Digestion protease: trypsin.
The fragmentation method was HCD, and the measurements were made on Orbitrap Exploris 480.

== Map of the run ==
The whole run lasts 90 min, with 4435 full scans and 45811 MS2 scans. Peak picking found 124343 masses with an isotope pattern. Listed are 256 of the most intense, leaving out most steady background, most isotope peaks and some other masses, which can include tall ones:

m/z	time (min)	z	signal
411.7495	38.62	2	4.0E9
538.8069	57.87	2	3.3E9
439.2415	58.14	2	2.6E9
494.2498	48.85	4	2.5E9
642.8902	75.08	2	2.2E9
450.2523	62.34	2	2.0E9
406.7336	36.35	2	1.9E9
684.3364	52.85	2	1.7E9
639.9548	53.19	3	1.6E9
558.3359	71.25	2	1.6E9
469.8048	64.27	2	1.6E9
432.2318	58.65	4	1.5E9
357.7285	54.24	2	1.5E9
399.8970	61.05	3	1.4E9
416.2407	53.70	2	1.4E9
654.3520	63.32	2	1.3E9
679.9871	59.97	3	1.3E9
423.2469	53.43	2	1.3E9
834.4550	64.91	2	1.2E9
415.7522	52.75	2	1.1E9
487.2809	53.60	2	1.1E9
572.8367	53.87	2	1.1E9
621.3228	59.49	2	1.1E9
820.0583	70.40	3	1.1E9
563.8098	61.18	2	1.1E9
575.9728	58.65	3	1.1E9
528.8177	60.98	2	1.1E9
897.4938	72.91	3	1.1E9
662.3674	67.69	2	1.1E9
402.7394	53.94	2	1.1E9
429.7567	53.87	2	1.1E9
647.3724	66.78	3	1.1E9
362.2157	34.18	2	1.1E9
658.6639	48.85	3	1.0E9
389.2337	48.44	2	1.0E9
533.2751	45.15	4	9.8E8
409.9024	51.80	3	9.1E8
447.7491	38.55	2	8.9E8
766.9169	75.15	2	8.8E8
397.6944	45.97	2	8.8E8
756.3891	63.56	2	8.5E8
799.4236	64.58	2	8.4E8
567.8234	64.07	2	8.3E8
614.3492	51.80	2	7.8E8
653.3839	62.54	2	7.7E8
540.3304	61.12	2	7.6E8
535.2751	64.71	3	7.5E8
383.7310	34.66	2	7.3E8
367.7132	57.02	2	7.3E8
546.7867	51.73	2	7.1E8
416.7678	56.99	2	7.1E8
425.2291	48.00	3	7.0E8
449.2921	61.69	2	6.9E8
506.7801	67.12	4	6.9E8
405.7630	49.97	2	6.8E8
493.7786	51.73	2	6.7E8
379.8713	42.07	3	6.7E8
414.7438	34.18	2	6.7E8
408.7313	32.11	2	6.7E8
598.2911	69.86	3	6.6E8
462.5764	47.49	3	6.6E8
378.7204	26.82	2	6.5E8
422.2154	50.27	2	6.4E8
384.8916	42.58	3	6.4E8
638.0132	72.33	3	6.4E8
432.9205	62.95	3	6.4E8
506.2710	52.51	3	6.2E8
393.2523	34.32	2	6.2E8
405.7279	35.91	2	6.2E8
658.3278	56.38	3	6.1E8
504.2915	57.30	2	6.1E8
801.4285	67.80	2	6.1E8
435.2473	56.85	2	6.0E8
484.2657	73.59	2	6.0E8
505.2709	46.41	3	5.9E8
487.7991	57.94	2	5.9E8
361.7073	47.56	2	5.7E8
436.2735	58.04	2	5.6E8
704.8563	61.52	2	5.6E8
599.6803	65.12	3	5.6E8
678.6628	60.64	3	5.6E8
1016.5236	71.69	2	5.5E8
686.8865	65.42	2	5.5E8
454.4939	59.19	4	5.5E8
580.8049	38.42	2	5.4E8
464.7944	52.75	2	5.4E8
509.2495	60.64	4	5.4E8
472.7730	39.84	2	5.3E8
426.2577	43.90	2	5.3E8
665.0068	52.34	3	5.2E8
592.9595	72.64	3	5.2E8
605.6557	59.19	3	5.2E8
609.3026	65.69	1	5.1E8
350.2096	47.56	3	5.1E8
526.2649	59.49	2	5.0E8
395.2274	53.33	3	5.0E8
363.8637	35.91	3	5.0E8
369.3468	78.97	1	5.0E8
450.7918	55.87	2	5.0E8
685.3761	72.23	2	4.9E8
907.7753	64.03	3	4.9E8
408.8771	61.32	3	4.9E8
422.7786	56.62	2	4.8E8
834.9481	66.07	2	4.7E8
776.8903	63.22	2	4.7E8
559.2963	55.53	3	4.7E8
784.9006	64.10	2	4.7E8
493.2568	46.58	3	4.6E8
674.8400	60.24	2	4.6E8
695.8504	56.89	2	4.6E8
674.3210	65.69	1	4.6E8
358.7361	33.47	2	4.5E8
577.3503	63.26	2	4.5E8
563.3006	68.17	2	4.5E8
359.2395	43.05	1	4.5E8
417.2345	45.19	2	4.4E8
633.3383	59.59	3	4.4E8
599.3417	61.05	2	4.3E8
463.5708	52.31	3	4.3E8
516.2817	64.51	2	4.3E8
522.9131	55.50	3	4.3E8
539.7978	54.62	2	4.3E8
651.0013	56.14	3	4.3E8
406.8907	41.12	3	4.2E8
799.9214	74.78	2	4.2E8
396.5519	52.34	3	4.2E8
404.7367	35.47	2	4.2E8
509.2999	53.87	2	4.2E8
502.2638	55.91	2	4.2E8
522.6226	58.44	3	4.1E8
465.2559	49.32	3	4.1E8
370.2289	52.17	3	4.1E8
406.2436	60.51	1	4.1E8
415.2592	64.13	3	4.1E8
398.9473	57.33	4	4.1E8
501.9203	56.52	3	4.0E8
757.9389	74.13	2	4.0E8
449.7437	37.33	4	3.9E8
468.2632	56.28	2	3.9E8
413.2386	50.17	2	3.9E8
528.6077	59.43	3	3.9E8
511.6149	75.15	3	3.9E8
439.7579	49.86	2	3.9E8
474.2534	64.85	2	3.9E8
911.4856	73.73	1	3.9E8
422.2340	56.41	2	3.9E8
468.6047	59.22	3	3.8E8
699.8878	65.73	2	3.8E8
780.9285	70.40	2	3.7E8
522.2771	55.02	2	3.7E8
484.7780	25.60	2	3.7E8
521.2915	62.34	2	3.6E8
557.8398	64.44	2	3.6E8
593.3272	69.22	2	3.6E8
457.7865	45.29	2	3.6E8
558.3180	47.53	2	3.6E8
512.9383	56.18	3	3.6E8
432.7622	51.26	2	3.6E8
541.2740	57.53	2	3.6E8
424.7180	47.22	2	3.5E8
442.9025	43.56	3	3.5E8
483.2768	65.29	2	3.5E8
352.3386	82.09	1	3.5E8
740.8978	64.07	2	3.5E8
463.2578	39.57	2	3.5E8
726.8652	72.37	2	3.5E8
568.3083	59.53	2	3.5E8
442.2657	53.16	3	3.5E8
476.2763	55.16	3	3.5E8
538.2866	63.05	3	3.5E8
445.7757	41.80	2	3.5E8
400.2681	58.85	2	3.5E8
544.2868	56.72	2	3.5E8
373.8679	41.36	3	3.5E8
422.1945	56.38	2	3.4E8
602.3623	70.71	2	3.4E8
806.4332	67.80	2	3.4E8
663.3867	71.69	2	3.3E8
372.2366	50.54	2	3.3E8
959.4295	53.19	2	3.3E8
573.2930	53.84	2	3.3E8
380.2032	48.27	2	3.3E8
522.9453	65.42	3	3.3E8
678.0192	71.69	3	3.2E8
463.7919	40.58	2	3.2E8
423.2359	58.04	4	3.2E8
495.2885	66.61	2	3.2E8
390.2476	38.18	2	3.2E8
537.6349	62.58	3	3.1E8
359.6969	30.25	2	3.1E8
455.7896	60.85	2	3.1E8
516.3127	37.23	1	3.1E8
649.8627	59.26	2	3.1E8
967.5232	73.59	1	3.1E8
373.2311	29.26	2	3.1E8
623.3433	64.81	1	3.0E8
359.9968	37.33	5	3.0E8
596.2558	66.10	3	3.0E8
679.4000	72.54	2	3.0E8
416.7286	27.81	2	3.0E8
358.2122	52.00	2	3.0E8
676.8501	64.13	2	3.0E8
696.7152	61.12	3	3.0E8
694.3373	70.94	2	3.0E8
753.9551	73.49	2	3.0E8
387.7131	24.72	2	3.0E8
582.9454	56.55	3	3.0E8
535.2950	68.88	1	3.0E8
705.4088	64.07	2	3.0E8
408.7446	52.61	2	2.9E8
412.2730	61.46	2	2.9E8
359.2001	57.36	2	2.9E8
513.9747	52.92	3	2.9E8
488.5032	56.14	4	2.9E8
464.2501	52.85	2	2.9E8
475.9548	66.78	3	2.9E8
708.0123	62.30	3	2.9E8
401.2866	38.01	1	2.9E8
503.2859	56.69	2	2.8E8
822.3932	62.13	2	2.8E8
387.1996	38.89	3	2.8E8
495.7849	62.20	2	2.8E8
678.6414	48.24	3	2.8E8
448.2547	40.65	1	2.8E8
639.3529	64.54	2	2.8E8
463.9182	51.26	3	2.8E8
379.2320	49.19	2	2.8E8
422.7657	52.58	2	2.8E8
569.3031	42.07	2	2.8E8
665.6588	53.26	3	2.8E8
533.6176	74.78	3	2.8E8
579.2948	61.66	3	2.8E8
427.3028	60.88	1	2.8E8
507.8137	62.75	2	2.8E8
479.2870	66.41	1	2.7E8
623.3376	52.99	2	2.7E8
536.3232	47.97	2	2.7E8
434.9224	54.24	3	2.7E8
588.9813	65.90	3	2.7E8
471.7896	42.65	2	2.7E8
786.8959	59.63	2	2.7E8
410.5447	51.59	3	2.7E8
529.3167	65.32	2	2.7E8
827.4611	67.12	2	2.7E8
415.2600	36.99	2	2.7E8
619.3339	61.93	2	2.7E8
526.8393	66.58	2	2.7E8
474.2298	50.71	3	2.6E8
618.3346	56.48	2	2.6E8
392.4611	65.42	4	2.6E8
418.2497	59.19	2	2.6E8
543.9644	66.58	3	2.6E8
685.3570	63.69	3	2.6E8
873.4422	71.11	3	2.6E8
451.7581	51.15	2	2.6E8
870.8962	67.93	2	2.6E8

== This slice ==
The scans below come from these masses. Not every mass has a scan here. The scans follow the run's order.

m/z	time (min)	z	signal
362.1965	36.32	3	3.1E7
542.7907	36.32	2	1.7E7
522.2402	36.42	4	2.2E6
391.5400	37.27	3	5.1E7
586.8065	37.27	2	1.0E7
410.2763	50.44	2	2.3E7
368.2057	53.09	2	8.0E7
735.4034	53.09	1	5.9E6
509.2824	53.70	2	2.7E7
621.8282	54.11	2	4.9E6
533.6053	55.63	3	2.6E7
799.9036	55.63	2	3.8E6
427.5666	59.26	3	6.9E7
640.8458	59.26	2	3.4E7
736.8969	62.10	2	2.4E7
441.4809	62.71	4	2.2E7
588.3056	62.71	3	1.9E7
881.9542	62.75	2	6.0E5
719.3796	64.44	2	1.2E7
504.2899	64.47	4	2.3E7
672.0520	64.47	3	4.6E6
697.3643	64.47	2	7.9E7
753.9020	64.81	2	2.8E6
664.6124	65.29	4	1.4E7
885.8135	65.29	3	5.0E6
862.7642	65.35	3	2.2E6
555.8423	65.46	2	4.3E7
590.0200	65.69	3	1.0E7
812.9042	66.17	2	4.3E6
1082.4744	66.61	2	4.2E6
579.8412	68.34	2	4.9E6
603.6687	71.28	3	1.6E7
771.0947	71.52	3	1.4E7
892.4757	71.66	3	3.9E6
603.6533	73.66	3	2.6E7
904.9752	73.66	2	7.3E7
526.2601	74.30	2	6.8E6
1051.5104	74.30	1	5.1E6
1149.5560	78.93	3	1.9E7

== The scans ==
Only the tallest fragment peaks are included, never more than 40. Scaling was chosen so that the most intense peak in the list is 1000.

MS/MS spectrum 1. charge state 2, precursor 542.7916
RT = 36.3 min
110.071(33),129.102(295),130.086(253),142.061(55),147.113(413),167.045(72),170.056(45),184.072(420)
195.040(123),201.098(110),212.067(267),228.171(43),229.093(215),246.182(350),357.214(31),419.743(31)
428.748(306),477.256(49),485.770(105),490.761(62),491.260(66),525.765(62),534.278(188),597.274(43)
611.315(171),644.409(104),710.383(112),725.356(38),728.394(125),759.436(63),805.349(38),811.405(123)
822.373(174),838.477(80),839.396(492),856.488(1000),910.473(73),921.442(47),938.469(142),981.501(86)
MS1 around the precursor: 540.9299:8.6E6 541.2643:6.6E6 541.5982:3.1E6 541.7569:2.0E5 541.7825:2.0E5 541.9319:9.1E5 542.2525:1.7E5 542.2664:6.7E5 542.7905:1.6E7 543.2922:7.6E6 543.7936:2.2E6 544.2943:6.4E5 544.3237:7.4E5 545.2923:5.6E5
Interpreted peaks:
y7	856.488
b7	839.396
y1	147.113
y2	246.182
y7(2+)	428.748
y1-H2O	129.102
b2-NH3	212.067
y1-NH3	130.086
b2	229.093
precursor-NH3(2+)	534.278
b7-NH3	822.373
internal PDRLE	611.315
b8	938.469
a7	811.405
internal PDRLEV	710.383
a2	201.098
y8(2+)	485.770
y5	644.409
y7-H2O	838.477
a8	910.473
y6	759.436
y8-NH3(2+)	477.256
b8-NH3	921.442
y2-H2O	228.171
b5	597.274
y3-H2O	357.214
y7-H2O(2+)	419.743
Proposed sequence: NNPDRLEVK - secure

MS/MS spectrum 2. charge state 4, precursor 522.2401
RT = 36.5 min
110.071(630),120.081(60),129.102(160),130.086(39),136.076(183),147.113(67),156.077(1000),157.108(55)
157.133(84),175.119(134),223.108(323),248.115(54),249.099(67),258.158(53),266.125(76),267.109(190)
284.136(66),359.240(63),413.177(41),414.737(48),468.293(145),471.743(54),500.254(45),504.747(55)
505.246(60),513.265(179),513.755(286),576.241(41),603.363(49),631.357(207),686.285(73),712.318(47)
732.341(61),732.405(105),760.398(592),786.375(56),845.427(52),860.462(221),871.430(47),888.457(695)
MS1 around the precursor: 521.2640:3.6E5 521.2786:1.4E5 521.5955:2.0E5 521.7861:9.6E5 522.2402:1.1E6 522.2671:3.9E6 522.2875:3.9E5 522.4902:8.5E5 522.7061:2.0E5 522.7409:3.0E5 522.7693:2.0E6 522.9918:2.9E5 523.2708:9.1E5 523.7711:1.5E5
Interpreted peaks:
H immonium	110.071
a2	223.108
Y immonium	136.076
y1-H2O	129.102
y1	147.113
F immonium	120.081
y13(2+)	712.318
y1-NH3	130.086
Proposed sequence: SYANNIHTHEGGTHESGFK - uncertain

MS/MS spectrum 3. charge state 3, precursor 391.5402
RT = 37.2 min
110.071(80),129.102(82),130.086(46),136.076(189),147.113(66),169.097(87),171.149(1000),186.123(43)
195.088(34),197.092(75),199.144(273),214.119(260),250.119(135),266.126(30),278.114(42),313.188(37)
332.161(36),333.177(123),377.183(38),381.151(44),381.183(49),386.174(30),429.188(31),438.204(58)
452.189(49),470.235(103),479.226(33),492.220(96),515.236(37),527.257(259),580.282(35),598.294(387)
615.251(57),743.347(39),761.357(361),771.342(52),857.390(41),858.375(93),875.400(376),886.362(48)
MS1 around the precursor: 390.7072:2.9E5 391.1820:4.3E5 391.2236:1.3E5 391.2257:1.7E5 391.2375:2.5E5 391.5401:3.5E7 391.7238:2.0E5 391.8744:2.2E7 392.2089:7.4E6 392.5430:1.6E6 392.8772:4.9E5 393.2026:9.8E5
Interpreted peaks:
a2	171.149
y6	598.294
y8	875.400
y7	761.357
b2	199.144
internal VN	214.119
y5	527.257
Y immonium	136.076
internal NY-CO	250.119
y3	333.177
y4	470.235
y8-NH3	858.375
y1-H2O	129.102
H immonium	110.071
y1	147.113
y8(2+)	438.204
y7(2+)	381.183
y1-NH3	130.086
internal GHGE	381.151
internal VN-CO	186.123
internal NY	278.114
y8-H2O	857.390
y7-H2O	743.347
internal VNY	377.183
internal VVN	313.188
y6-H2O	580.282
internal GH	195.088
y9-NH3(2+)	479.226
internal YAGH	429.188
internal AGH	266.126
Proposed sequence: VVVNYAGHGEK - secure

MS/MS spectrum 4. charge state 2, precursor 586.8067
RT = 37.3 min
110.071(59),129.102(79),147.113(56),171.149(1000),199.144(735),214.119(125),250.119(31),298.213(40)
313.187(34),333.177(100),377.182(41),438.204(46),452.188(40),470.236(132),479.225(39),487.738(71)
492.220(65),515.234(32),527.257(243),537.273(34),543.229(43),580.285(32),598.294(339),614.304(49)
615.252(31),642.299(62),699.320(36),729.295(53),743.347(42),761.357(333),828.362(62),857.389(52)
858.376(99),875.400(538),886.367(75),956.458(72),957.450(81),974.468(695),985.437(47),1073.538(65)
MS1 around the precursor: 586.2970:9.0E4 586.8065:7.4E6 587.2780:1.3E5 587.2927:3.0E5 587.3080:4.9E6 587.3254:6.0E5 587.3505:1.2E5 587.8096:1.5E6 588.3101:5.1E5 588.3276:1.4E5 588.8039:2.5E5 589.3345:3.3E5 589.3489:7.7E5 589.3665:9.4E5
The same neutral mass as scan 3, in a different charge state and at about the same time. Shared peaks include that scan's y1, y3, y4, y5, y6, y7, y8 and y8(2+).
Interpreted peaks:
a2	171.149
b2	199.144
y9	974.468
y8	875.400
y6	598.294
y7	761.357
y5	527.257
y4	470.236
internal VN	214.119
y3	333.177
y8-NH3	858.376
y9-NH3	957.450
y1-H2O	129.102
y9-H2O	956.458
y9(2+)	487.738
y10	1073.538
H immonium	110.071
y1	147.113
y8-H2O	857.389
y8(2+)	438.204
y7-H2O	743.347
internal VNY	377.182
b3	298.213
y9-NH3(2+)	479.225
y10(2+)	537.273
internal VVN	313.187
y6-H2O	580.285
Proposed sequence: VVVNYAGHGEK - secure

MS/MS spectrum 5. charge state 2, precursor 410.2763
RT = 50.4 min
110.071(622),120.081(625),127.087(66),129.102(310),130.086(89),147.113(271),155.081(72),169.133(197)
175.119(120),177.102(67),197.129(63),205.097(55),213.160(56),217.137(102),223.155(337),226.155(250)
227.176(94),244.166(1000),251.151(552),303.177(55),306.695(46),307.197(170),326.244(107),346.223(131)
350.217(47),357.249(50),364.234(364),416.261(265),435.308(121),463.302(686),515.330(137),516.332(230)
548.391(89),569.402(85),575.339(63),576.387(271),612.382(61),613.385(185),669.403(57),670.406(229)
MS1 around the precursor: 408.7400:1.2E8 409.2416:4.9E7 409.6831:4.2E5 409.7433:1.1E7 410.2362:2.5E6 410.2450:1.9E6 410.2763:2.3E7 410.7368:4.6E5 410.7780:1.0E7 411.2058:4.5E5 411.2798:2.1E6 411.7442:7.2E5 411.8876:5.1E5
Interpreted peaks:
y2	244.166
b4	463.302
H immonium	110.071
b2	251.151
b3	364.234
a2	223.155
y1-H2O	129.102
b5	576.387
y1	147.113
y2-H2O	226.155
b3-H2O	346.223
a4	435.308
internal ILV	326.244
internal IL	227.176
y1-NH3	130.086
a5	548.391
y5	569.402
internal LV	213.160
y3	357.249
Proposed sequence: HILVIPK - uncertain / HLLVIPK - uncertain

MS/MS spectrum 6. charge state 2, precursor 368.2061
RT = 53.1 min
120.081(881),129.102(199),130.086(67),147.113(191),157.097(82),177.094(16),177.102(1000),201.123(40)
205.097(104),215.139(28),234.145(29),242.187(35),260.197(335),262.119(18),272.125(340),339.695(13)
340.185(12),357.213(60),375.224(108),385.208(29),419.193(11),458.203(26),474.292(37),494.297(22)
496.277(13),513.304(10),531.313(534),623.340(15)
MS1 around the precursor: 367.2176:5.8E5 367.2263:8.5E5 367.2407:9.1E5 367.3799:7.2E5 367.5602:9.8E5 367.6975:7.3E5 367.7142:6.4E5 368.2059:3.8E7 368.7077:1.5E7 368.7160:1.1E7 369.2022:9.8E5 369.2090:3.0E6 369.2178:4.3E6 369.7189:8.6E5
Interpreted peaks:
a2	177.102
F immonium	120.081
y5	531.313
internal GVD	272.125
y2	260.197
y1-H2O	129.102
y1	147.113
y3	375.224
b2	205.097
internal GV	157.097
y1-NH3	130.086
y3-H2O	357.213
y4	474.292
y2-H2O	242.187
internal GVDL	385.208
b5-H2O	458.203
b3	262.119
y6(2+)	339.695
internal FGVD	419.193
y5-H2O	513.304
Proposed sequence: GFGVDLK - secure

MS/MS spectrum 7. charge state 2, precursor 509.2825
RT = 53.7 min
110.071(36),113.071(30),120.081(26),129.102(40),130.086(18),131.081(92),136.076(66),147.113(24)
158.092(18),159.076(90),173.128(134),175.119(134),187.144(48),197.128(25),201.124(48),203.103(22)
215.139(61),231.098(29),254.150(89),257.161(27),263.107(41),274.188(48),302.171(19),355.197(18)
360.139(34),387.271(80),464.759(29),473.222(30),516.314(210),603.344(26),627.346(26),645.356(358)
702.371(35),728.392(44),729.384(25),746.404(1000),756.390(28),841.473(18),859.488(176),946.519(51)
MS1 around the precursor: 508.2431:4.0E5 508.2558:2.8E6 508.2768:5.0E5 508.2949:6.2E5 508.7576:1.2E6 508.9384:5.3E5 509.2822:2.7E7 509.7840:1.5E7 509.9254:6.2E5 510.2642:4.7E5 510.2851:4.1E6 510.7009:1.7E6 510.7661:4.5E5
Interpreted peaks:
y6	746.404
y5	645.356
y4	516.314
y7	859.488
internal SI-CO	173.128
y1	175.119
a2	131.081
b2	159.076
b3-H2O	254.150
y3	387.271
internal IT	215.139
y8	946.519
y2	274.188
internal IT-CO	187.144
internal SI	201.124
y6-H2O	728.392
internal TEE	360.139
internal ITEE	473.222
y8-H2O(2+)	464.759
internal TE	231.098
y2-NH3	257.161
y5-H2O	627.346
internal IT-H2O	197.128
y6-NH3	729.384
internal TE-CO	203.103
internal SIT	302.171
b4-H2O	355.197
y7-H2O	841.473
y1-NH3	158.092
Proposed sequence: ASITEELVR - secure

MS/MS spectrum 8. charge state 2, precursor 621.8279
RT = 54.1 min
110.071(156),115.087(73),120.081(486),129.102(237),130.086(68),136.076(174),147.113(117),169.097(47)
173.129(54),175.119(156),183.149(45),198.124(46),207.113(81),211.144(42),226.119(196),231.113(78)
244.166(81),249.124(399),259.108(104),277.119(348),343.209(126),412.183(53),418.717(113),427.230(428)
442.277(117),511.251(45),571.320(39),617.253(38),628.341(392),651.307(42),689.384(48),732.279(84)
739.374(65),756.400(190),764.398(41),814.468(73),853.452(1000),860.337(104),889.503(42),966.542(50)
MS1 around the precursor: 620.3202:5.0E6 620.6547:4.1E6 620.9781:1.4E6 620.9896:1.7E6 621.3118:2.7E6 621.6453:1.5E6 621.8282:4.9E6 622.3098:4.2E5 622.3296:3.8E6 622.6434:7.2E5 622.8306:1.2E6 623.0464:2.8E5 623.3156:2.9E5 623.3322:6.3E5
Interpreted peaks:
y8	853.452
F immonium	120.081
y8(2+)	427.230
a2	249.124
y6	628.341
b2	277.119
internal PQ	226.119
y7	756.400
y1	175.119
y3	343.209
y4	442.277
y8-NH3(2+)	418.717
b2-H2O	259.108
y7-NH3	739.374
internal PQGE	412.183
y9	966.542
internal PA	169.097
internal PQ-CO	198.124
internal PQGEV	511.251
internal LP-CO	183.149
internal LP	211.144
y5	571.320
Proposed sequence: EFLPQGEVPAR - secure
Likely co-fragmented peptide: RDETDDQITVDAALATK, charge 3, m/z 621.31; its peaks: y1 147.113, b5 617.253, y7 689.384, b6 732.279, b7 860.337, y9 889.503

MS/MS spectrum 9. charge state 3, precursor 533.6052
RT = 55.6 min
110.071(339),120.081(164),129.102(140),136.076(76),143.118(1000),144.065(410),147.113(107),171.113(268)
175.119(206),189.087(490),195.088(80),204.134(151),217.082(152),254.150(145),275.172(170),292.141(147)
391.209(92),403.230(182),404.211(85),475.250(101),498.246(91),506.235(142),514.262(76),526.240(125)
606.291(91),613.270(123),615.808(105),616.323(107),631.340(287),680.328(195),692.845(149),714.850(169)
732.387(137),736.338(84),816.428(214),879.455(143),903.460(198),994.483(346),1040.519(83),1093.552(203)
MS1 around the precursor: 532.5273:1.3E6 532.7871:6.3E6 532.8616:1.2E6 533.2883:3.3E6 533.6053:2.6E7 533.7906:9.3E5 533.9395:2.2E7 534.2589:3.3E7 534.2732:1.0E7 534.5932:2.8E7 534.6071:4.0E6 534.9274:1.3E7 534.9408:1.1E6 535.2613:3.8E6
Interpreted peaks:
a2	143.118
H immonium	110.071
b2	171.113
y8	816.428
y9	903.460
y3	275.172
y14(2+)	714.850
F immonium	120.081
y2	204.134
y1-H2O	129.102
y1	147.113
y5	475.250
y6	606.291
y4	404.211
y10	1040.519
Proposed sequence: AVSGPFHSPLMAEAGK - secure

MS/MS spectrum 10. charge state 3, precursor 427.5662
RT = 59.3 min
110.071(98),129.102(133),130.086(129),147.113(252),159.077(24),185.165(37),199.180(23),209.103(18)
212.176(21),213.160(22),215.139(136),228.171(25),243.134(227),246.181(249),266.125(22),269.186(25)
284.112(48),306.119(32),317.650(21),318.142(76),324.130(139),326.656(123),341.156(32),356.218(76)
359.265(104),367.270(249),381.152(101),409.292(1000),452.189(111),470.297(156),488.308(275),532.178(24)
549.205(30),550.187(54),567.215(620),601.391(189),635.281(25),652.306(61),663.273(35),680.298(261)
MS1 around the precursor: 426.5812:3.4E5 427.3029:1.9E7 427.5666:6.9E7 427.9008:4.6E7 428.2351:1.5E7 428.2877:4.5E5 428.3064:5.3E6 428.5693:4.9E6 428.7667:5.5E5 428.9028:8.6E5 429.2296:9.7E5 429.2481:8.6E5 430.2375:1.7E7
Interpreted peaks:
b5	567.215
y4	488.308
b6	680.298
y1	147.113
y2	246.181
internal LE	243.134
y5	601.391
y4-H2O	470.297
b3	324.130
internal LE-CO	215.139
y1-H2O	129.102
y1-NH3	130.086
b4	452.189
y3	359.265
internal HQD	381.152
H immonium	110.071
internal LLE	356.218
a6	652.306
b5-NH3	550.187
b5(2+)	284.112
internal IV-CO	185.165
b6-NH3	663.273
b3-H2O	306.119
b5-H2O	549.205
y2-H2O	228.171
a2	159.077
internal IV	213.160
internal HQ	266.125
internal AH	209.103
Proposed sequence: DAHQDLLEIVK - secure

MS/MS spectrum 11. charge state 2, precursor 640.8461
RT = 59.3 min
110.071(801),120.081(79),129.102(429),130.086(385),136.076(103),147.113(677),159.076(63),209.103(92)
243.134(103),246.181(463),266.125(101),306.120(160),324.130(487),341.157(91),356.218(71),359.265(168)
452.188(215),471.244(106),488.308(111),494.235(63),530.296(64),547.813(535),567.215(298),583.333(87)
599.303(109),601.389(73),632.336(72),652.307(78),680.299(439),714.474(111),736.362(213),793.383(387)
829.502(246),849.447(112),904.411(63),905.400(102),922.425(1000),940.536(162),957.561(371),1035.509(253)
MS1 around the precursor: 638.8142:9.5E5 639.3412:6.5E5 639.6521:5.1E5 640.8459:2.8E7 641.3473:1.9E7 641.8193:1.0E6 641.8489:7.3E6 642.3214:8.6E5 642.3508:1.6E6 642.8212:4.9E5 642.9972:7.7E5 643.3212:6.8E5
The same neutral mass as scan 10, at another charge and at about the same time. Recurring here: scan 10's b4, b5, b6, y1, y2, y3, y4 and y5.
Interpreted peaks:
b8	922.425
H immonium	110.071
y1	147.113
y9(2+)	547.813
b3	324.130
y2	246.181
b6	680.299
y1-H2O	129.102
b7	793.383
y1-NH3	130.086
y8	957.561
b5	567.215
b9	1035.509
y7	829.502
b4	452.188
y3	359.265
y8-NH3	940.536
b3-H2O	306.120
y6	714.474
y4	488.308
internal DLLE	471.244
internal LE	243.134
b8-NH3	905.400
internal HQ	266.125
internal AH	209.103
y10(2+)	583.333
a6	652.307
y5	601.389
precursor-NH3(2+)	632.336
internal LLE	356.218
a2	159.076
internal HQDL	494.235
b8-H2O	904.411
Proposed sequence: DAHQDLLEIVK - secure

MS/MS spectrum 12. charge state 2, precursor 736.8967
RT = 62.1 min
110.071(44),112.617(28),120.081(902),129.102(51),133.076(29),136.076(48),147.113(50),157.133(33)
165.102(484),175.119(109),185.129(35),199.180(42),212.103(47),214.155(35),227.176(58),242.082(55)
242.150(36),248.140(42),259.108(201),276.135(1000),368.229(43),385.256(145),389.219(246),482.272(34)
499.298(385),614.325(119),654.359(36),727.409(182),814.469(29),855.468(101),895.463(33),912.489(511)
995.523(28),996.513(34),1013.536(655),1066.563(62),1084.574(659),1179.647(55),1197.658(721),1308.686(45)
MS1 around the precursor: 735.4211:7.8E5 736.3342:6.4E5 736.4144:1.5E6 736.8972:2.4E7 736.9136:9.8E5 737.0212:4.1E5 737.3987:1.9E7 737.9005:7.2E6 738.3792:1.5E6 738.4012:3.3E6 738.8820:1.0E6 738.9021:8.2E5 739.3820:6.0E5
Interpreted peaks:
b2	276.135
F immonium	120.081
y11	1197.658
y10	1084.574
y9	1013.536
y8	912.489
y4	499.298
b3	389.219
b2-NH3	259.108
y6	727.409
y3	385.256
y5	614.325
y1	175.119
y7	855.468
y10-H2O	1066.563
y11-H2O	1179.647
internal NP	212.103
y12-NH3	1308.686
y3-NH3	368.229
a2	248.140
internal QL	242.150
y12-H2O(2+)	654.359
internal LA	185.129
internal QL-CO	214.155
y9-NH3	996.513
y4-NH3	482.272
internal LA-CO	157.133
y8-NH3	895.463
y9-H2O	995.523
Proposed sequence: FQLATGQLDNPLR - secure

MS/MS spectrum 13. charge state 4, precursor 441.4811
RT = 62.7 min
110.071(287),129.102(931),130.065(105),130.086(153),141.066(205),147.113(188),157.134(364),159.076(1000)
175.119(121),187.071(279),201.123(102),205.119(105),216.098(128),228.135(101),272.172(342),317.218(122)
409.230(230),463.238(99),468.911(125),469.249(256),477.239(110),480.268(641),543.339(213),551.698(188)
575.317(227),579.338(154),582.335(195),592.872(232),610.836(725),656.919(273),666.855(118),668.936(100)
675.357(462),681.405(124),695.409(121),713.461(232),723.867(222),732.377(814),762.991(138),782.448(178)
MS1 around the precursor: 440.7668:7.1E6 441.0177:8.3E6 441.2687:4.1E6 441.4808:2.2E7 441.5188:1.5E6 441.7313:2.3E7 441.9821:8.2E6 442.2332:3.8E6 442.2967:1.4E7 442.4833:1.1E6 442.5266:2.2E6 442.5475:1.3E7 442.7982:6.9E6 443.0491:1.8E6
Interpreted peaks:
a2	159.076
y12(2+)	732.377
y10(2+)	610.836
y4	480.268
y11(2+)	675.357
y2	272.172
H immonium	110.071
b2	187.071
y3	409.230
y9(2+)	575.317
y12-NH3(2+)	723.867
y5	579.338
y1	175.119
y3(2+)	205.119
internal IN	228.135
y4-NH3	463.238
Proposed sequence: DAINEALRDWVAHPR - secure
Likely co-fragmented peptide: LGKPAVEVALTVLHAGGK, charge 4, m/z 440.77; its peaks: y1 147.113, y5 469.249, y6 582.335, y7 681.405, b7 695.409, y8 782.448

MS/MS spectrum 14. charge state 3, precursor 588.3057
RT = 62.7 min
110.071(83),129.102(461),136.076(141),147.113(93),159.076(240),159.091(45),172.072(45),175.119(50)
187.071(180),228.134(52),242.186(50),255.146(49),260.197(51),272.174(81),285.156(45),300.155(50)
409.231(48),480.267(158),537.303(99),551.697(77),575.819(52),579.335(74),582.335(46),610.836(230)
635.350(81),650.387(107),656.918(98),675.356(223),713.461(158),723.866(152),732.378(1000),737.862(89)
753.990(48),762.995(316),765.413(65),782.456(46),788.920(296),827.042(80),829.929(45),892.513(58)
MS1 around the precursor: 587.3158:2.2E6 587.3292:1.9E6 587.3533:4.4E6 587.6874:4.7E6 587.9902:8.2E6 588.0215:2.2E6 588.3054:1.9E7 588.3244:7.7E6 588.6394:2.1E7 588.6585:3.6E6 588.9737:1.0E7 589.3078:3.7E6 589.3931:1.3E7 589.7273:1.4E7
The same neutral mass as scan 13, in a different charge state and at about the same time. The peaks in common include that scan's y1, y2, y3, y4, y5, y10(2+), y11(2+) and y12(2+).
Interpreted peaks:
y12(2+)	732.378
y13(2+)	788.920
a2	159.076
y10(2+)	610.836
y11(2+)	675.356
b2	187.071
y4	480.267
y12-NH3(2+)	723.866
b13-NH3(2+)	737.862
H immonium	110.071
y2	272.174
y5	579.335
y6	765.413
internal IN	228.134
y1	175.119
b3	300.155
y2-NH3	255.146
y3	409.231
W immonium	159.091
Proposed sequence: DAINEALRDWVAHPR - secure

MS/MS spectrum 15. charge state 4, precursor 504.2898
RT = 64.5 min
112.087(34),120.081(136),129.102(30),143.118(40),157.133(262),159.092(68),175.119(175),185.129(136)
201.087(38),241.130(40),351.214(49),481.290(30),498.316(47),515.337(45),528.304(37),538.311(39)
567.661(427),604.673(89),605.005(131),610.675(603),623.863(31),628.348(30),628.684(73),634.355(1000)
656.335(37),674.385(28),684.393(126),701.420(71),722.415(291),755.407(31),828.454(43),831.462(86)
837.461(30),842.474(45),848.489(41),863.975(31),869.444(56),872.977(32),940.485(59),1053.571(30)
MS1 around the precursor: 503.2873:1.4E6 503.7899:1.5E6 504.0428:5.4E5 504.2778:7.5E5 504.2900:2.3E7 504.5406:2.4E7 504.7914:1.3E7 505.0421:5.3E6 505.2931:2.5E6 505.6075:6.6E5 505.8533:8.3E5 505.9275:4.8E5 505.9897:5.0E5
Interpreted peaks:
y16(3+)	634.355
y15(3+)	610.675
y14(3+)	567.661
y12(2+)	722.415
a2	157.133
y1	175.119
b2	185.129
F immonium	120.081
y5-NH3	684.393
y6-NH3	831.462
y5	701.420
W immonium	159.092
y5(2+)	351.214
y4-NH3	498.316
y4	515.337
y6	848.489
y8(2+)	538.311
internal AE	201.087
R-NH3 immonium	112.087
b10	1053.571
y7(2+)	481.290
Proposed sequence: LAETRPTAVNLFWALRR - secure

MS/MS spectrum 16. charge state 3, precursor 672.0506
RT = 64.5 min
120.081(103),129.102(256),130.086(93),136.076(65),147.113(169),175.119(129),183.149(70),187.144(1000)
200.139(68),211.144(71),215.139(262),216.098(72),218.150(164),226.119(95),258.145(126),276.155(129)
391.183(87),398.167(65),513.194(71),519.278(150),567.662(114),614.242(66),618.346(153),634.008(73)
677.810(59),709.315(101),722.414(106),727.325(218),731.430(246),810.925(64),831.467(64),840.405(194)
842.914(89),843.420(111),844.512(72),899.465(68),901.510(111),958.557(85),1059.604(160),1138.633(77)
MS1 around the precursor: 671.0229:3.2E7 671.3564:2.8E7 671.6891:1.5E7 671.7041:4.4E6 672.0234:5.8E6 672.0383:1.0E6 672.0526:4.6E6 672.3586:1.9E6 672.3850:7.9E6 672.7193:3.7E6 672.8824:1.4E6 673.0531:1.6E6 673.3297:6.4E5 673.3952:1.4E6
Same neutral mass as scan 15, in a different charge state and at about the same time. The peaks in common include scan 15's y1, y12(2+) and y14(3+).
Interpreted peaks:
y1	175.119
y14(3+)	567.662
y12(2+)	722.414
F immonium	120.081
y6-NH3	831.467
Proposed sequence: LAETRPTAVNLFWALRR - uncertain

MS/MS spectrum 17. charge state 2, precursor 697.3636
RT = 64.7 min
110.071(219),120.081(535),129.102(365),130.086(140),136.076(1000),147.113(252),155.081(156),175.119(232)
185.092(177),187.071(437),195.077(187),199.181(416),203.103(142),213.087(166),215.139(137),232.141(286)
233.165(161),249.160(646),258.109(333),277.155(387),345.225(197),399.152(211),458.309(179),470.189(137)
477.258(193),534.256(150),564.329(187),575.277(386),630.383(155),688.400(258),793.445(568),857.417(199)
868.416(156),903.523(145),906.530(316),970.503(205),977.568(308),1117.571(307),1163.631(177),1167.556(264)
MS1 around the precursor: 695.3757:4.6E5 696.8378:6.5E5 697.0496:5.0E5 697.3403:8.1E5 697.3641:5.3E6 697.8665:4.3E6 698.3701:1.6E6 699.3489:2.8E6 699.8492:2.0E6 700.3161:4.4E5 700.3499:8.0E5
Interpreted peaks:
Y immonium	136.076
y6	793.445
y1-H2O	129.102
internal GEA	258.109
y7	906.530
y8	977.568
y1	147.113
b4-H2O	399.152
y10	1163.631
b2-H2O	213.087
y5	630.383
internal LYQE	534.256
a2	203.103
y1-NH3	130.086
b5-H2O	470.189
Proposed sequence: ETGEALYQELLK - secure

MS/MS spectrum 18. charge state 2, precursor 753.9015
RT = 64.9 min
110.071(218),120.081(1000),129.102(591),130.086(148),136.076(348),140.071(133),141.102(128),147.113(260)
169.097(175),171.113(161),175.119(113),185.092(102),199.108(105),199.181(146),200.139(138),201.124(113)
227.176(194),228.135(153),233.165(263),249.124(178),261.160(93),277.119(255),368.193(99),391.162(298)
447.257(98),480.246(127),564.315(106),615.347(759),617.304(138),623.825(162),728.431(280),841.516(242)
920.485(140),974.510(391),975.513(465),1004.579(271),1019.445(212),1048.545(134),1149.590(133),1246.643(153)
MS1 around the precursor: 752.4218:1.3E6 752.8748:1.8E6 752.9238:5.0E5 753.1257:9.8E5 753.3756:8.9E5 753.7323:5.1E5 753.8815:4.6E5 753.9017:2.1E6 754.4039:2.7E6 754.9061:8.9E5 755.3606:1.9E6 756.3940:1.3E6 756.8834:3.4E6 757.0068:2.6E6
Interpreted peaks:
F immonium	120.081
y1-H2O	129.102
a2	233.165
y1	147.113
y11(2+)	623.825
y11	1246.643
y1-NH3	130.086
y8	920.485
y9	1048.545
y10	1149.590
y5	564.315
b2	261.160
Proposed sequence: LFPTQDLQAAFQK - secure

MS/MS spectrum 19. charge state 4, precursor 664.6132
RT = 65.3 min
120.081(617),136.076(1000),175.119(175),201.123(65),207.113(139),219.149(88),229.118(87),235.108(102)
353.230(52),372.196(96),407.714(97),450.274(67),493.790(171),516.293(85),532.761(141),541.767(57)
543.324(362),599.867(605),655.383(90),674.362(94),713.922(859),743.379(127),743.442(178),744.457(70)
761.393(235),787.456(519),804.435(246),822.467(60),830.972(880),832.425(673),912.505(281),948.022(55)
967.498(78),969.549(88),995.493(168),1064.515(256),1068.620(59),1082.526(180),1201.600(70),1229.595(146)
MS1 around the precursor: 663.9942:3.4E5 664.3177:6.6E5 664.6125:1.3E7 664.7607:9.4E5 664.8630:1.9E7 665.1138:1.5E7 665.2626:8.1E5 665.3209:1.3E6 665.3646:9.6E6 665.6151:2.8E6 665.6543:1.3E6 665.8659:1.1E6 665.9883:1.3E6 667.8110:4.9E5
Interpreted peaks:
Y immonium	136.076
y15(2+)	830.972
y13(2+)	713.922
b8	832.425
F immonium	120.081
y11(2+)	599.867
y14(2+)	787.456
y10(2+)	543.324
y16(2+)	912.505
b10-H2O	1064.515
a8	804.435
b7	761.393
b10	1082.526
y7	743.442
y1	175.119
y9(2+)	493.790
b9	995.493
b11	1229.595
b10-H2O(2+)	532.761
internal AY-CO	207.113
b7-H2O	743.379
internal AY	235.108
b8-H2O(2+)	407.714
b7-H2O(2+)	372.196
b6	674.362
y12-H2O(2+)	655.383
y9-NH3	969.549
internal VE	229.118
b4	516.293
a9	967.498
a11	1201.600
y8(2+)	450.274
internal SL	201.123
y15-NH3(2+)	822.467
y10-NH3	1068.620
b10(2+)	541.767
y17(2+)	948.022
b3	353.230
Proposed sequence: RPVYTGSAYSFVEIVSRPSLATVR - secure

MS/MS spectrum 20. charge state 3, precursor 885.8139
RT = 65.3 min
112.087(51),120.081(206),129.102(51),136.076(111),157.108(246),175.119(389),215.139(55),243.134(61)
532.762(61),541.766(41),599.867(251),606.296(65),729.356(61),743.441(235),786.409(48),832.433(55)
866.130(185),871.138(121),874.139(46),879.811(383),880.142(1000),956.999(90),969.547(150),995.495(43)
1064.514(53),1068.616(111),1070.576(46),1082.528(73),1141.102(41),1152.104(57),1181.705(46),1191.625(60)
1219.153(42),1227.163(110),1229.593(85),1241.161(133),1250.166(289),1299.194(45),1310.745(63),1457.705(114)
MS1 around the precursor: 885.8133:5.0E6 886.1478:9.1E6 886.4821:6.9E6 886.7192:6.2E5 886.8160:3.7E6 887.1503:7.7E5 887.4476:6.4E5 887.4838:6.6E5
Same neutral mass as scan 19, in a different charge state and at about the same time. Shared peaks include scan 19's b8, b9, b10, b10(2+), b11, y1, y7 and y11(2+).
Interpreted peaks:
precursor-NH3(3+)	880.142
y1	175.119
precursor-H2O(3+)	879.811
y23(2+)	1250.166
y11(2+)	599.867
y1-H2O	157.108
y7	743.441
F immonium	120.081
y9-NH3	969.547
b23(2+)	1241.161
b13	1457.705
y10-NH3	1068.616
Y immonium	136.076
b17(2+)	956.999
b11	1229.593
b10	1082.528
b11-H2O(2+)	606.296
y12-NH3	1310.745
b13(2+)	729.356
internal EI	243.134
b10-H2O(2+)	532.762
b22(2+)	1191.625
y21(2+)	1152.104
internal EI-CO	215.139
b8	832.433
b10-H2O	1064.514
R-NH3 immonium	112.087
y20(2+)	1070.576
y11-NH3	1181.705
b9	995.495
b21(2+)	1141.102
b10(2+)	541.766
Proposed sequence: RPVYTGSAYSFVEIVSRPSLATVR - secure

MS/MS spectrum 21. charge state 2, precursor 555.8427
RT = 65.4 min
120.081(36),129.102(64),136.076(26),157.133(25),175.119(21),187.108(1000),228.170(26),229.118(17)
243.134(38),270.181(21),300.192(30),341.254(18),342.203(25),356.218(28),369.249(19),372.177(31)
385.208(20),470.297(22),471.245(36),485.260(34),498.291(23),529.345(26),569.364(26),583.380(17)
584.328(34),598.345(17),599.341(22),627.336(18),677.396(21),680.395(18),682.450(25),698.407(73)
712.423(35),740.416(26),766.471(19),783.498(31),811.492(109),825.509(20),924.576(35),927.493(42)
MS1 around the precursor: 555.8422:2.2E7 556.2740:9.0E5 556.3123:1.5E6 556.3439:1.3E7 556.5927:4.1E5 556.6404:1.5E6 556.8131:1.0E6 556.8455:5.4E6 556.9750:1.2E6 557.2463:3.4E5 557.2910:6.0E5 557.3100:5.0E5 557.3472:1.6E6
Interpreted peaks:
y2	187.108
b7	811.492
b6	698.407
internal EL	243.134
internal VELE	471.245
b8	924.576
internal ELEI	485.260
internal ELE	372.177
a7	783.498
y3	300.192
internal LEI	356.218
b5	569.364
b2	228.170
internal VEL	342.203
internal KVEL	470.297
b6-H2O	680.395
internal VE	229.118
Proposed sequence: VKVELEILPA - secure

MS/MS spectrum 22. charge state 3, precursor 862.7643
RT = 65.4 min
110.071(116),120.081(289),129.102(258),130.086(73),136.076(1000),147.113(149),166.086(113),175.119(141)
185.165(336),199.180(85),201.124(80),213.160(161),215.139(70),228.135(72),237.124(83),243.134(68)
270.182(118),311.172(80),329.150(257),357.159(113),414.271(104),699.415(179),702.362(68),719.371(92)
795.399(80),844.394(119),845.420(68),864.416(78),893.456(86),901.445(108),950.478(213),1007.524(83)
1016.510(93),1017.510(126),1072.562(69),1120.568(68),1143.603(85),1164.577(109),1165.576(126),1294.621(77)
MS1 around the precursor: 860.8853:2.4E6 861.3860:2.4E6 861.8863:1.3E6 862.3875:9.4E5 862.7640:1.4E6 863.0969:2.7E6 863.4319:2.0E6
Interpreted peaks:
Y immonium	136.076
a2	185.165
F immonium	120.081
y2	329.150
b19(2+)	950.478
b2	213.160
b3	270.182
H immonium	110.071
y1	166.086
b18(2+)	893.456
internal LS	201.124
internal PVN	311.172
b16(2+)	795.399
internal NL	228.135
internal LT	215.139
b23-H2O(2+)	1120.568
Proposed sequence: VLGMNLSQGGHLTHGSPVNISGTYF - probable

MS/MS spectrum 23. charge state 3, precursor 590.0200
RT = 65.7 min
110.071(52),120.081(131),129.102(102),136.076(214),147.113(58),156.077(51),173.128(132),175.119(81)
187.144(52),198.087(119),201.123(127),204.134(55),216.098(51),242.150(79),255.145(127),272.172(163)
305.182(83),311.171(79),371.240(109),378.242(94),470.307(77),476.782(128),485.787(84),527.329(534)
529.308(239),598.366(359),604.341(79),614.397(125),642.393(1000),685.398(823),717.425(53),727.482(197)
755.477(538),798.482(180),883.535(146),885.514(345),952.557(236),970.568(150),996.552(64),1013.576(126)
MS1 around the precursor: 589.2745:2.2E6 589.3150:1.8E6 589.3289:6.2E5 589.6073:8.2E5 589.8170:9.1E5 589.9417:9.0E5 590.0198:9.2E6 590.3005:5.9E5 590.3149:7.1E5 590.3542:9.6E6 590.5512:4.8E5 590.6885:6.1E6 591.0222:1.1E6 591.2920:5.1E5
Interpreted peaks:
b6	642.393
y7	685.398
b7	755.477
y5	527.329
y6	598.366
y9	885.514
b5	529.308
b9-H2O	952.557
a7	727.482
y8	798.482
y2	272.172
b9	970.568
b8	883.535
internal IS-CO	173.128
b9-H2O(2+)	476.782
internal IS	201.123
y2-NH3	255.145
y10	1013.576
a6	614.397
internal QS-H2O	198.087
y3	371.240
b7(2+)	378.242
b9(2+)	485.787
y1	175.119
internal IQ	242.150
y4	470.307
y10-NH3	996.552
internal QS	216.098
Proposed sequence: RISTALIQSLSAGVVPR - secure

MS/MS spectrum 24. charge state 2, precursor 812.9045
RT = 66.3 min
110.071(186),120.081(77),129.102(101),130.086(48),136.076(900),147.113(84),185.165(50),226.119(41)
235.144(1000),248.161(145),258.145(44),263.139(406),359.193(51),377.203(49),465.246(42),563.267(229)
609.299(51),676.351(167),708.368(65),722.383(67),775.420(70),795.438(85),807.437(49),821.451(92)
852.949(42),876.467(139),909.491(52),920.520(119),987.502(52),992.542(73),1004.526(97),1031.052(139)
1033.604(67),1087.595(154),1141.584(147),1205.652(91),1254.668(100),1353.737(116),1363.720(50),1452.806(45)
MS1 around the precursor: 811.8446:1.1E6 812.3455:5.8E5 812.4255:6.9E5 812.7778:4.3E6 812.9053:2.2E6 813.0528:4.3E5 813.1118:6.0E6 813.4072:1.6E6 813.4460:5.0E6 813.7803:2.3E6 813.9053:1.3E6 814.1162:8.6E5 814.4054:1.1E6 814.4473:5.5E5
Interpreted peaks:
Y immonium	136.076
y11	1205.652
y8	992.542
y13	1363.720
Proposed sequence: C[+57.0215]TSAGGVVDDLLVYR - uncertain

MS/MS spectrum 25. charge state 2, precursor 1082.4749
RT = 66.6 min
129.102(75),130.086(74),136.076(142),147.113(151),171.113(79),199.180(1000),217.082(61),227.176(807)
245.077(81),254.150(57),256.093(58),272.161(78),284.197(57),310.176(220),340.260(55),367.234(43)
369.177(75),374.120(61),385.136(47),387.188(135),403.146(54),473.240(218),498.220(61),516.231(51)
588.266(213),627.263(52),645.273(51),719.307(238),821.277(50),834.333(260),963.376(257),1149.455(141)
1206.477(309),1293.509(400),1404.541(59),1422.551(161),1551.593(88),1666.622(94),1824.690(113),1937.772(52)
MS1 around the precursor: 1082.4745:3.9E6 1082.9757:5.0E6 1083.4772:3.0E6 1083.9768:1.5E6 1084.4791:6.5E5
Interpreted peaks:
a2	199.180
b2	227.176
y10	1293.509
y9	1206.477
y6	834.333
y7	963.376
y5	719.307
y2	310.176
y3	473.240
y4	588.266
y11	1422.551
y1	147.113
Y immonium	136.076
y8	1149.455
internal LGTD	387.188
y15	1824.690
y13	1666.622
y12	1551.593
internal DE	245.077
internal LG	171.113
internal LGT	272.161
y1-H2O	129.102
y1-NH3	130.086
internal DEE	374.120
internal TD	217.082
y11-H2O	1404.541
internal LGT-H2O	254.150
internal ILG	284.197
b3	340.260
internal GTDE	403.146
y16	1937.772
Proposed sequence: LILGTDEESGWEDMDYYK - secure

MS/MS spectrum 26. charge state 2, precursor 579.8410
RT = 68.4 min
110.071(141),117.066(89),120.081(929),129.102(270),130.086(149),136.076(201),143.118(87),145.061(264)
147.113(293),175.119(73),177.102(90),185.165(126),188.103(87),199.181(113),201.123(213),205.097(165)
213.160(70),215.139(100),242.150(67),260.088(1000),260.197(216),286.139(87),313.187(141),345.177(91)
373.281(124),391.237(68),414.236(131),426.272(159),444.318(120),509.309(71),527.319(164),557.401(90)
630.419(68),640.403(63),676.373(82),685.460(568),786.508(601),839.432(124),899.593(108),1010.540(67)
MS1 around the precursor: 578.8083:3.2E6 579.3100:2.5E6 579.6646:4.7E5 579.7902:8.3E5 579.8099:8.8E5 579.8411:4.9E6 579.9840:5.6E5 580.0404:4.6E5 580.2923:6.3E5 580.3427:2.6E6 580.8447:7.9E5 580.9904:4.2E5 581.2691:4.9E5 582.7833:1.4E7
Interpreted peaks:
b3	260.088
y8	786.508
y7	685.460
y1	147.113
y1-H2O	129.102
b2	145.061
y2	260.197
y11-H2O(2+)	527.319
y1-NH3	130.086
internal GALA	313.187
y3	373.281
y4	444.318
y9	899.593
internal LT	215.139
y5	557.401
a2	117.066
internal GDL	286.139
internal GAL	242.150
Proposed sequence: SGDLTGALALLK - secure

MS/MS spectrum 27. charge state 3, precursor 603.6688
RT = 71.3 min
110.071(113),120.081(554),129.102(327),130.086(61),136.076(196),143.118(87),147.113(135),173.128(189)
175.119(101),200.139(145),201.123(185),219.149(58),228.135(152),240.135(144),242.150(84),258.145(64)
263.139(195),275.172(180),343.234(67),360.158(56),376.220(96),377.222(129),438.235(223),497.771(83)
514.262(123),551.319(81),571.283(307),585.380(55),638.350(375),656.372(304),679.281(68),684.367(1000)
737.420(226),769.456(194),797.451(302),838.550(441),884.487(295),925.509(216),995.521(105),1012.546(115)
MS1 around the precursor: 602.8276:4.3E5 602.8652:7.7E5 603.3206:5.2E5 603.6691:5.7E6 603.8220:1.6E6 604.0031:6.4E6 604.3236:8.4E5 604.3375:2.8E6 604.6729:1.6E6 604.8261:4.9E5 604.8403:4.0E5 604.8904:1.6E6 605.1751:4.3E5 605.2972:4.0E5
Interpreted peaks:
b6	684.367
F immonium	120.081
y6	638.350
y1-H2O	129.102
b5	571.283
a6	656.372
b7	797.451
y8	884.487
y7	737.420
y4	438.235
b8	925.509
Y immonium	136.076
a7	769.456
y2-NH3	201.123
y3	275.172
y2-H2O	200.139
y1	147.113
b4	514.262
y9	1012.546
y9-NH3	995.521
internal IQ	242.150
y9-H2O(2+)	497.771
y5	551.319
y3-NH3	258.145
y1-NH3	130.086
Proposed sequence: RELDGLIQFVSIYGAK - secure

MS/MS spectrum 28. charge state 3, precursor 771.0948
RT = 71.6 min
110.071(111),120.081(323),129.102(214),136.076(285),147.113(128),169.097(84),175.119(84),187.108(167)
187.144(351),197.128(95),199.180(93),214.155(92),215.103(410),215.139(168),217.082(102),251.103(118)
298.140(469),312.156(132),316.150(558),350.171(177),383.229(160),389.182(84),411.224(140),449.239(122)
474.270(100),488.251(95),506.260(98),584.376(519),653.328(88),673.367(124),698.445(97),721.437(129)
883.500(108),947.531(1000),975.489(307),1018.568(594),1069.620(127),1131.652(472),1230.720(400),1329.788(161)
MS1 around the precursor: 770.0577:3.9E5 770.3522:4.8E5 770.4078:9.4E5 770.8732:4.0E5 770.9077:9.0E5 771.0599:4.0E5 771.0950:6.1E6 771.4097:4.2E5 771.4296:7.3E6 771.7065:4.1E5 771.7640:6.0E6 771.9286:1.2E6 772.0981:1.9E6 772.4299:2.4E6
Interpreted peaks:
y8	947.531
y9	1018.568
b3	316.150
y5	584.376
y10	1131.652
b3-H2O	298.140
b2	215.103
y11	1230.720
internal TI-CO	187.144
F immonium	120.081
Y immonium	136.076
y1-H2O	129.102
internal VSY	350.171
internal TI	215.139
a2	187.108
y12	1329.788
b4-H2O	411.224
y6	721.437
y1	147.113
internal PEHPLV	673.367
internal VSYV	449.239
internal SY	251.103
H immonium	110.071
internal DT	217.082
y8(2+)	474.270
internal TI-H2O	197.128
internal AP	169.097
Proposed sequence: VDTIFGVSYVVLAPEHPLVQK - secure

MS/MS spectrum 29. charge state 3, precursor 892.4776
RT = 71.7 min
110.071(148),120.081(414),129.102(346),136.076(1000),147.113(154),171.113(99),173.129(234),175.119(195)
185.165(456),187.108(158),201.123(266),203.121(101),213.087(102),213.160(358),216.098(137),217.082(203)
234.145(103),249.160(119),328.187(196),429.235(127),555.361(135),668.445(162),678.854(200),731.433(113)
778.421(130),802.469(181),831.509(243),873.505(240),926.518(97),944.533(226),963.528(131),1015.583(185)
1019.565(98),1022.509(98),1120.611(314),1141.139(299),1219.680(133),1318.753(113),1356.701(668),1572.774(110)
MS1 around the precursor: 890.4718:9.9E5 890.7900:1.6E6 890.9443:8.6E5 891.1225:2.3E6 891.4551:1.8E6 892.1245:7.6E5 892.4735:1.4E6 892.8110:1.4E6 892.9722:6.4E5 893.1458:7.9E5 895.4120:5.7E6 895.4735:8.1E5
Interpreted peaks:
Y immonium	136.076
y20(2+)	1141.139
y7	831.509
y1	175.119
y6	668.445
y5	555.361
y11	1318.753
Proposed sequence: GSYSPGIIRPVDDPNYLYLALPVR - probable

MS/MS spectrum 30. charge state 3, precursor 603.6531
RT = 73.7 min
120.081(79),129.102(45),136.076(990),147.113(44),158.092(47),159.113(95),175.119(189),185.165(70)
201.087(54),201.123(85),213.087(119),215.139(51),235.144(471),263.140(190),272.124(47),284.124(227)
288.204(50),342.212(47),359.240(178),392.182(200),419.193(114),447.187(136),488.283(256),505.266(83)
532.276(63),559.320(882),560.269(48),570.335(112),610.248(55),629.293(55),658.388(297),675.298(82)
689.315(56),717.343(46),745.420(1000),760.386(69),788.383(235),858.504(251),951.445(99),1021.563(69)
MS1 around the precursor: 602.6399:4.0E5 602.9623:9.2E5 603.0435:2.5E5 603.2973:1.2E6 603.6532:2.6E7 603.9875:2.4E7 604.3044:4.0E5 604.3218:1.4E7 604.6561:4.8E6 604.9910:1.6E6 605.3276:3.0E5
Interpreted peaks:
y7	745.420
Y immonium	136.076
y5	559.320
a2	235.144
y6	658.388
y4	488.283
y8	858.504
b7	788.383
internal PDA	284.124
b3	392.182
b2	263.140
y1	175.119
y3	359.240
internal PDAY	447.187
internal PD	213.087
b8	951.445
internal LS	201.123
b4	505.266
a7	760.386
y9	1021.563
internal AE	201.087
y2	288.204
internal PDAYL	560.269
internal AEA	272.124
y1-NH3	158.092
y3-NH3	342.212
b6	717.343
Proposed sequence: YVELPDAYLSVAEALR - secure

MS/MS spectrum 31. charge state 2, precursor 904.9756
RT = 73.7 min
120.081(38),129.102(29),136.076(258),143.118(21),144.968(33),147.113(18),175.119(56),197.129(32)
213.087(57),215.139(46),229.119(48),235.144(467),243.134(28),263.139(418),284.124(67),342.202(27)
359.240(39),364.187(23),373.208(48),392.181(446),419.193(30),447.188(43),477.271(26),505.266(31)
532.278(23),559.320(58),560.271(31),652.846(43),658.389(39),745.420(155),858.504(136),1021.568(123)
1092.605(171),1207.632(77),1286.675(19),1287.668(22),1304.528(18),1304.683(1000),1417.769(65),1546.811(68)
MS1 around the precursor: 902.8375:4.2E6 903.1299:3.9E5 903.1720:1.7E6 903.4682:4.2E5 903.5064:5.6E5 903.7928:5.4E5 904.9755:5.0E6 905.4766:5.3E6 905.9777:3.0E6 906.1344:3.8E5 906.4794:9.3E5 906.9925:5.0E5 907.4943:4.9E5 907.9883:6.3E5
Same neutral mass as scan 30, at another charge and at about the same time. The peaks in common include that scan's b4, y1, y3, y5, y6, y7, y8 and y9.
Interpreted peaks:
y12	1304.683
a2	235.144
b3	392.181
b2	263.139
Y immonium	136.076
y10	1092.605
y7	745.420
y8	858.504
y9	1021.568
y11	1207.632
y14	1546.811
internal PDA	284.124
y13	1417.769
y5	559.320
internal PD	213.087
y1	175.119
internal VE	229.119
internal EL-CO	215.139
internal PDAY	447.188
y12(2+)	652.846
y3	359.240
y6	658.389
b4	505.266
internal PDAYL	560.271
internal EL	243.134
internal VEL	342.202
a4	477.271
a3	364.187
y12-NH3	1287.668
y12-H2O	1286.675
Proposed sequence: YVELPDAYLSVAEALR - secure

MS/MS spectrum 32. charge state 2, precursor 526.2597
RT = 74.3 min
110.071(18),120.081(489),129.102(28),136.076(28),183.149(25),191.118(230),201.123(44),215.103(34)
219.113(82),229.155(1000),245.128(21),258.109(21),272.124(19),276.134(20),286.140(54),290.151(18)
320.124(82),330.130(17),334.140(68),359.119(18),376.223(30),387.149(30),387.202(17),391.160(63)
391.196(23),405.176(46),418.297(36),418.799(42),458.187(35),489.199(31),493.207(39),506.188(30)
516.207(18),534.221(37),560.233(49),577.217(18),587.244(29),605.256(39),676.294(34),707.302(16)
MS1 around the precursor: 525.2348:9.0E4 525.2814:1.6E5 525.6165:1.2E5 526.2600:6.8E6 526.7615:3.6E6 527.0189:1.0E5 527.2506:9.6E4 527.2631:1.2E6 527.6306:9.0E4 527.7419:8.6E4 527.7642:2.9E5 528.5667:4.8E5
Interpreted peaks:
y2	229.155
F immonium	120.081
a2	191.118
b2	219.113
internal FGD	320.124
internal DAF	334.140
b4	391.160
internal VDA	286.140
b6	605.256
internal DV	215.103
b7	676.294
y3	376.223
internal GDVD	387.149
b6-H2O	587.244
internal FP	245.128
b3	276.134
internal GDV	272.124
internal DVD	330.130
Proposed sequence: AFGDVDAFPL - secure

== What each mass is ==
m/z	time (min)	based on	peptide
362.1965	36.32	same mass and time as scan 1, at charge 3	NNPDRLEVK
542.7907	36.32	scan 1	NNPDRLEVK
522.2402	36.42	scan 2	SYANNIHTHEGGTHESGFK (uncertain)
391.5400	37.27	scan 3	VVVNYAGHGEK
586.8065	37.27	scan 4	VVVNYAGHGEK
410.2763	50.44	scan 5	HILVIPK (I or L uncertain)
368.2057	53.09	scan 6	GFGVDLK
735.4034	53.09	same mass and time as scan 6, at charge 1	GFGVDLK
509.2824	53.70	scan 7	ASITEELVR
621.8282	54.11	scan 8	EFLPQGEVPAR
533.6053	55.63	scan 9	AVSGPFHSPLMAEAGK
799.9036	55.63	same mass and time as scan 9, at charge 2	AVSGPFHSPLMAEAGK
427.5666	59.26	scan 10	DAHQDLLEIVK
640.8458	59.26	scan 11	DAHQDLLEIVK
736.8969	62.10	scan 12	FQLATGQLDNPLR
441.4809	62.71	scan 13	DAINEALRDWVAHPR
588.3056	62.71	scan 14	DAINEALRDWVAHPR
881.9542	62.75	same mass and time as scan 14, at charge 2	DAINEALRDWVAHPR
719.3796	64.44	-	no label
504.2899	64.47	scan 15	LAETRPTAVNLFWALRR
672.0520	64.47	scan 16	LAETRPTAVNLFWALRR (uncertain)
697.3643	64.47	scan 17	ETGEALYQELLK
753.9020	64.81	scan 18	LFPTQDLQAAFQK
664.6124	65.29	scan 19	RPVYTGSAYSFVEIVSRPSLATVR
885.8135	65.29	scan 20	RPVYTGSAYSFVEIVSRPSLATVR
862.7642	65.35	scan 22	VLGMNLSQGGHLTHGSPVNISGTYF
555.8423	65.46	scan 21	VKVELEILPA
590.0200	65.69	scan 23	RISTALIQSLSAGVVPR
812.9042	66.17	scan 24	C[+57.0215]TSAGGVVDDLLVYR (uncertain)
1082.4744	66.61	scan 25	LILGTDEESGWEDMDYYK
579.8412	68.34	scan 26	SGDLTGALALLK
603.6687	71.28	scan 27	RELDGLIQFVSIYGAK
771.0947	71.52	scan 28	VDTIFGVSYVVLAPEHPLVQK
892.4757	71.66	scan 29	GSYSPGIIRPVDDPNYLYLALPVR
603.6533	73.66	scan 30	YVELPDAYLSVAEALR
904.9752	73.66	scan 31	YVELPDAYLSVAEALR
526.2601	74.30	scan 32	AFGDVDAFPL
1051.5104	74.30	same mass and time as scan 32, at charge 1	AFGDVDAFPL
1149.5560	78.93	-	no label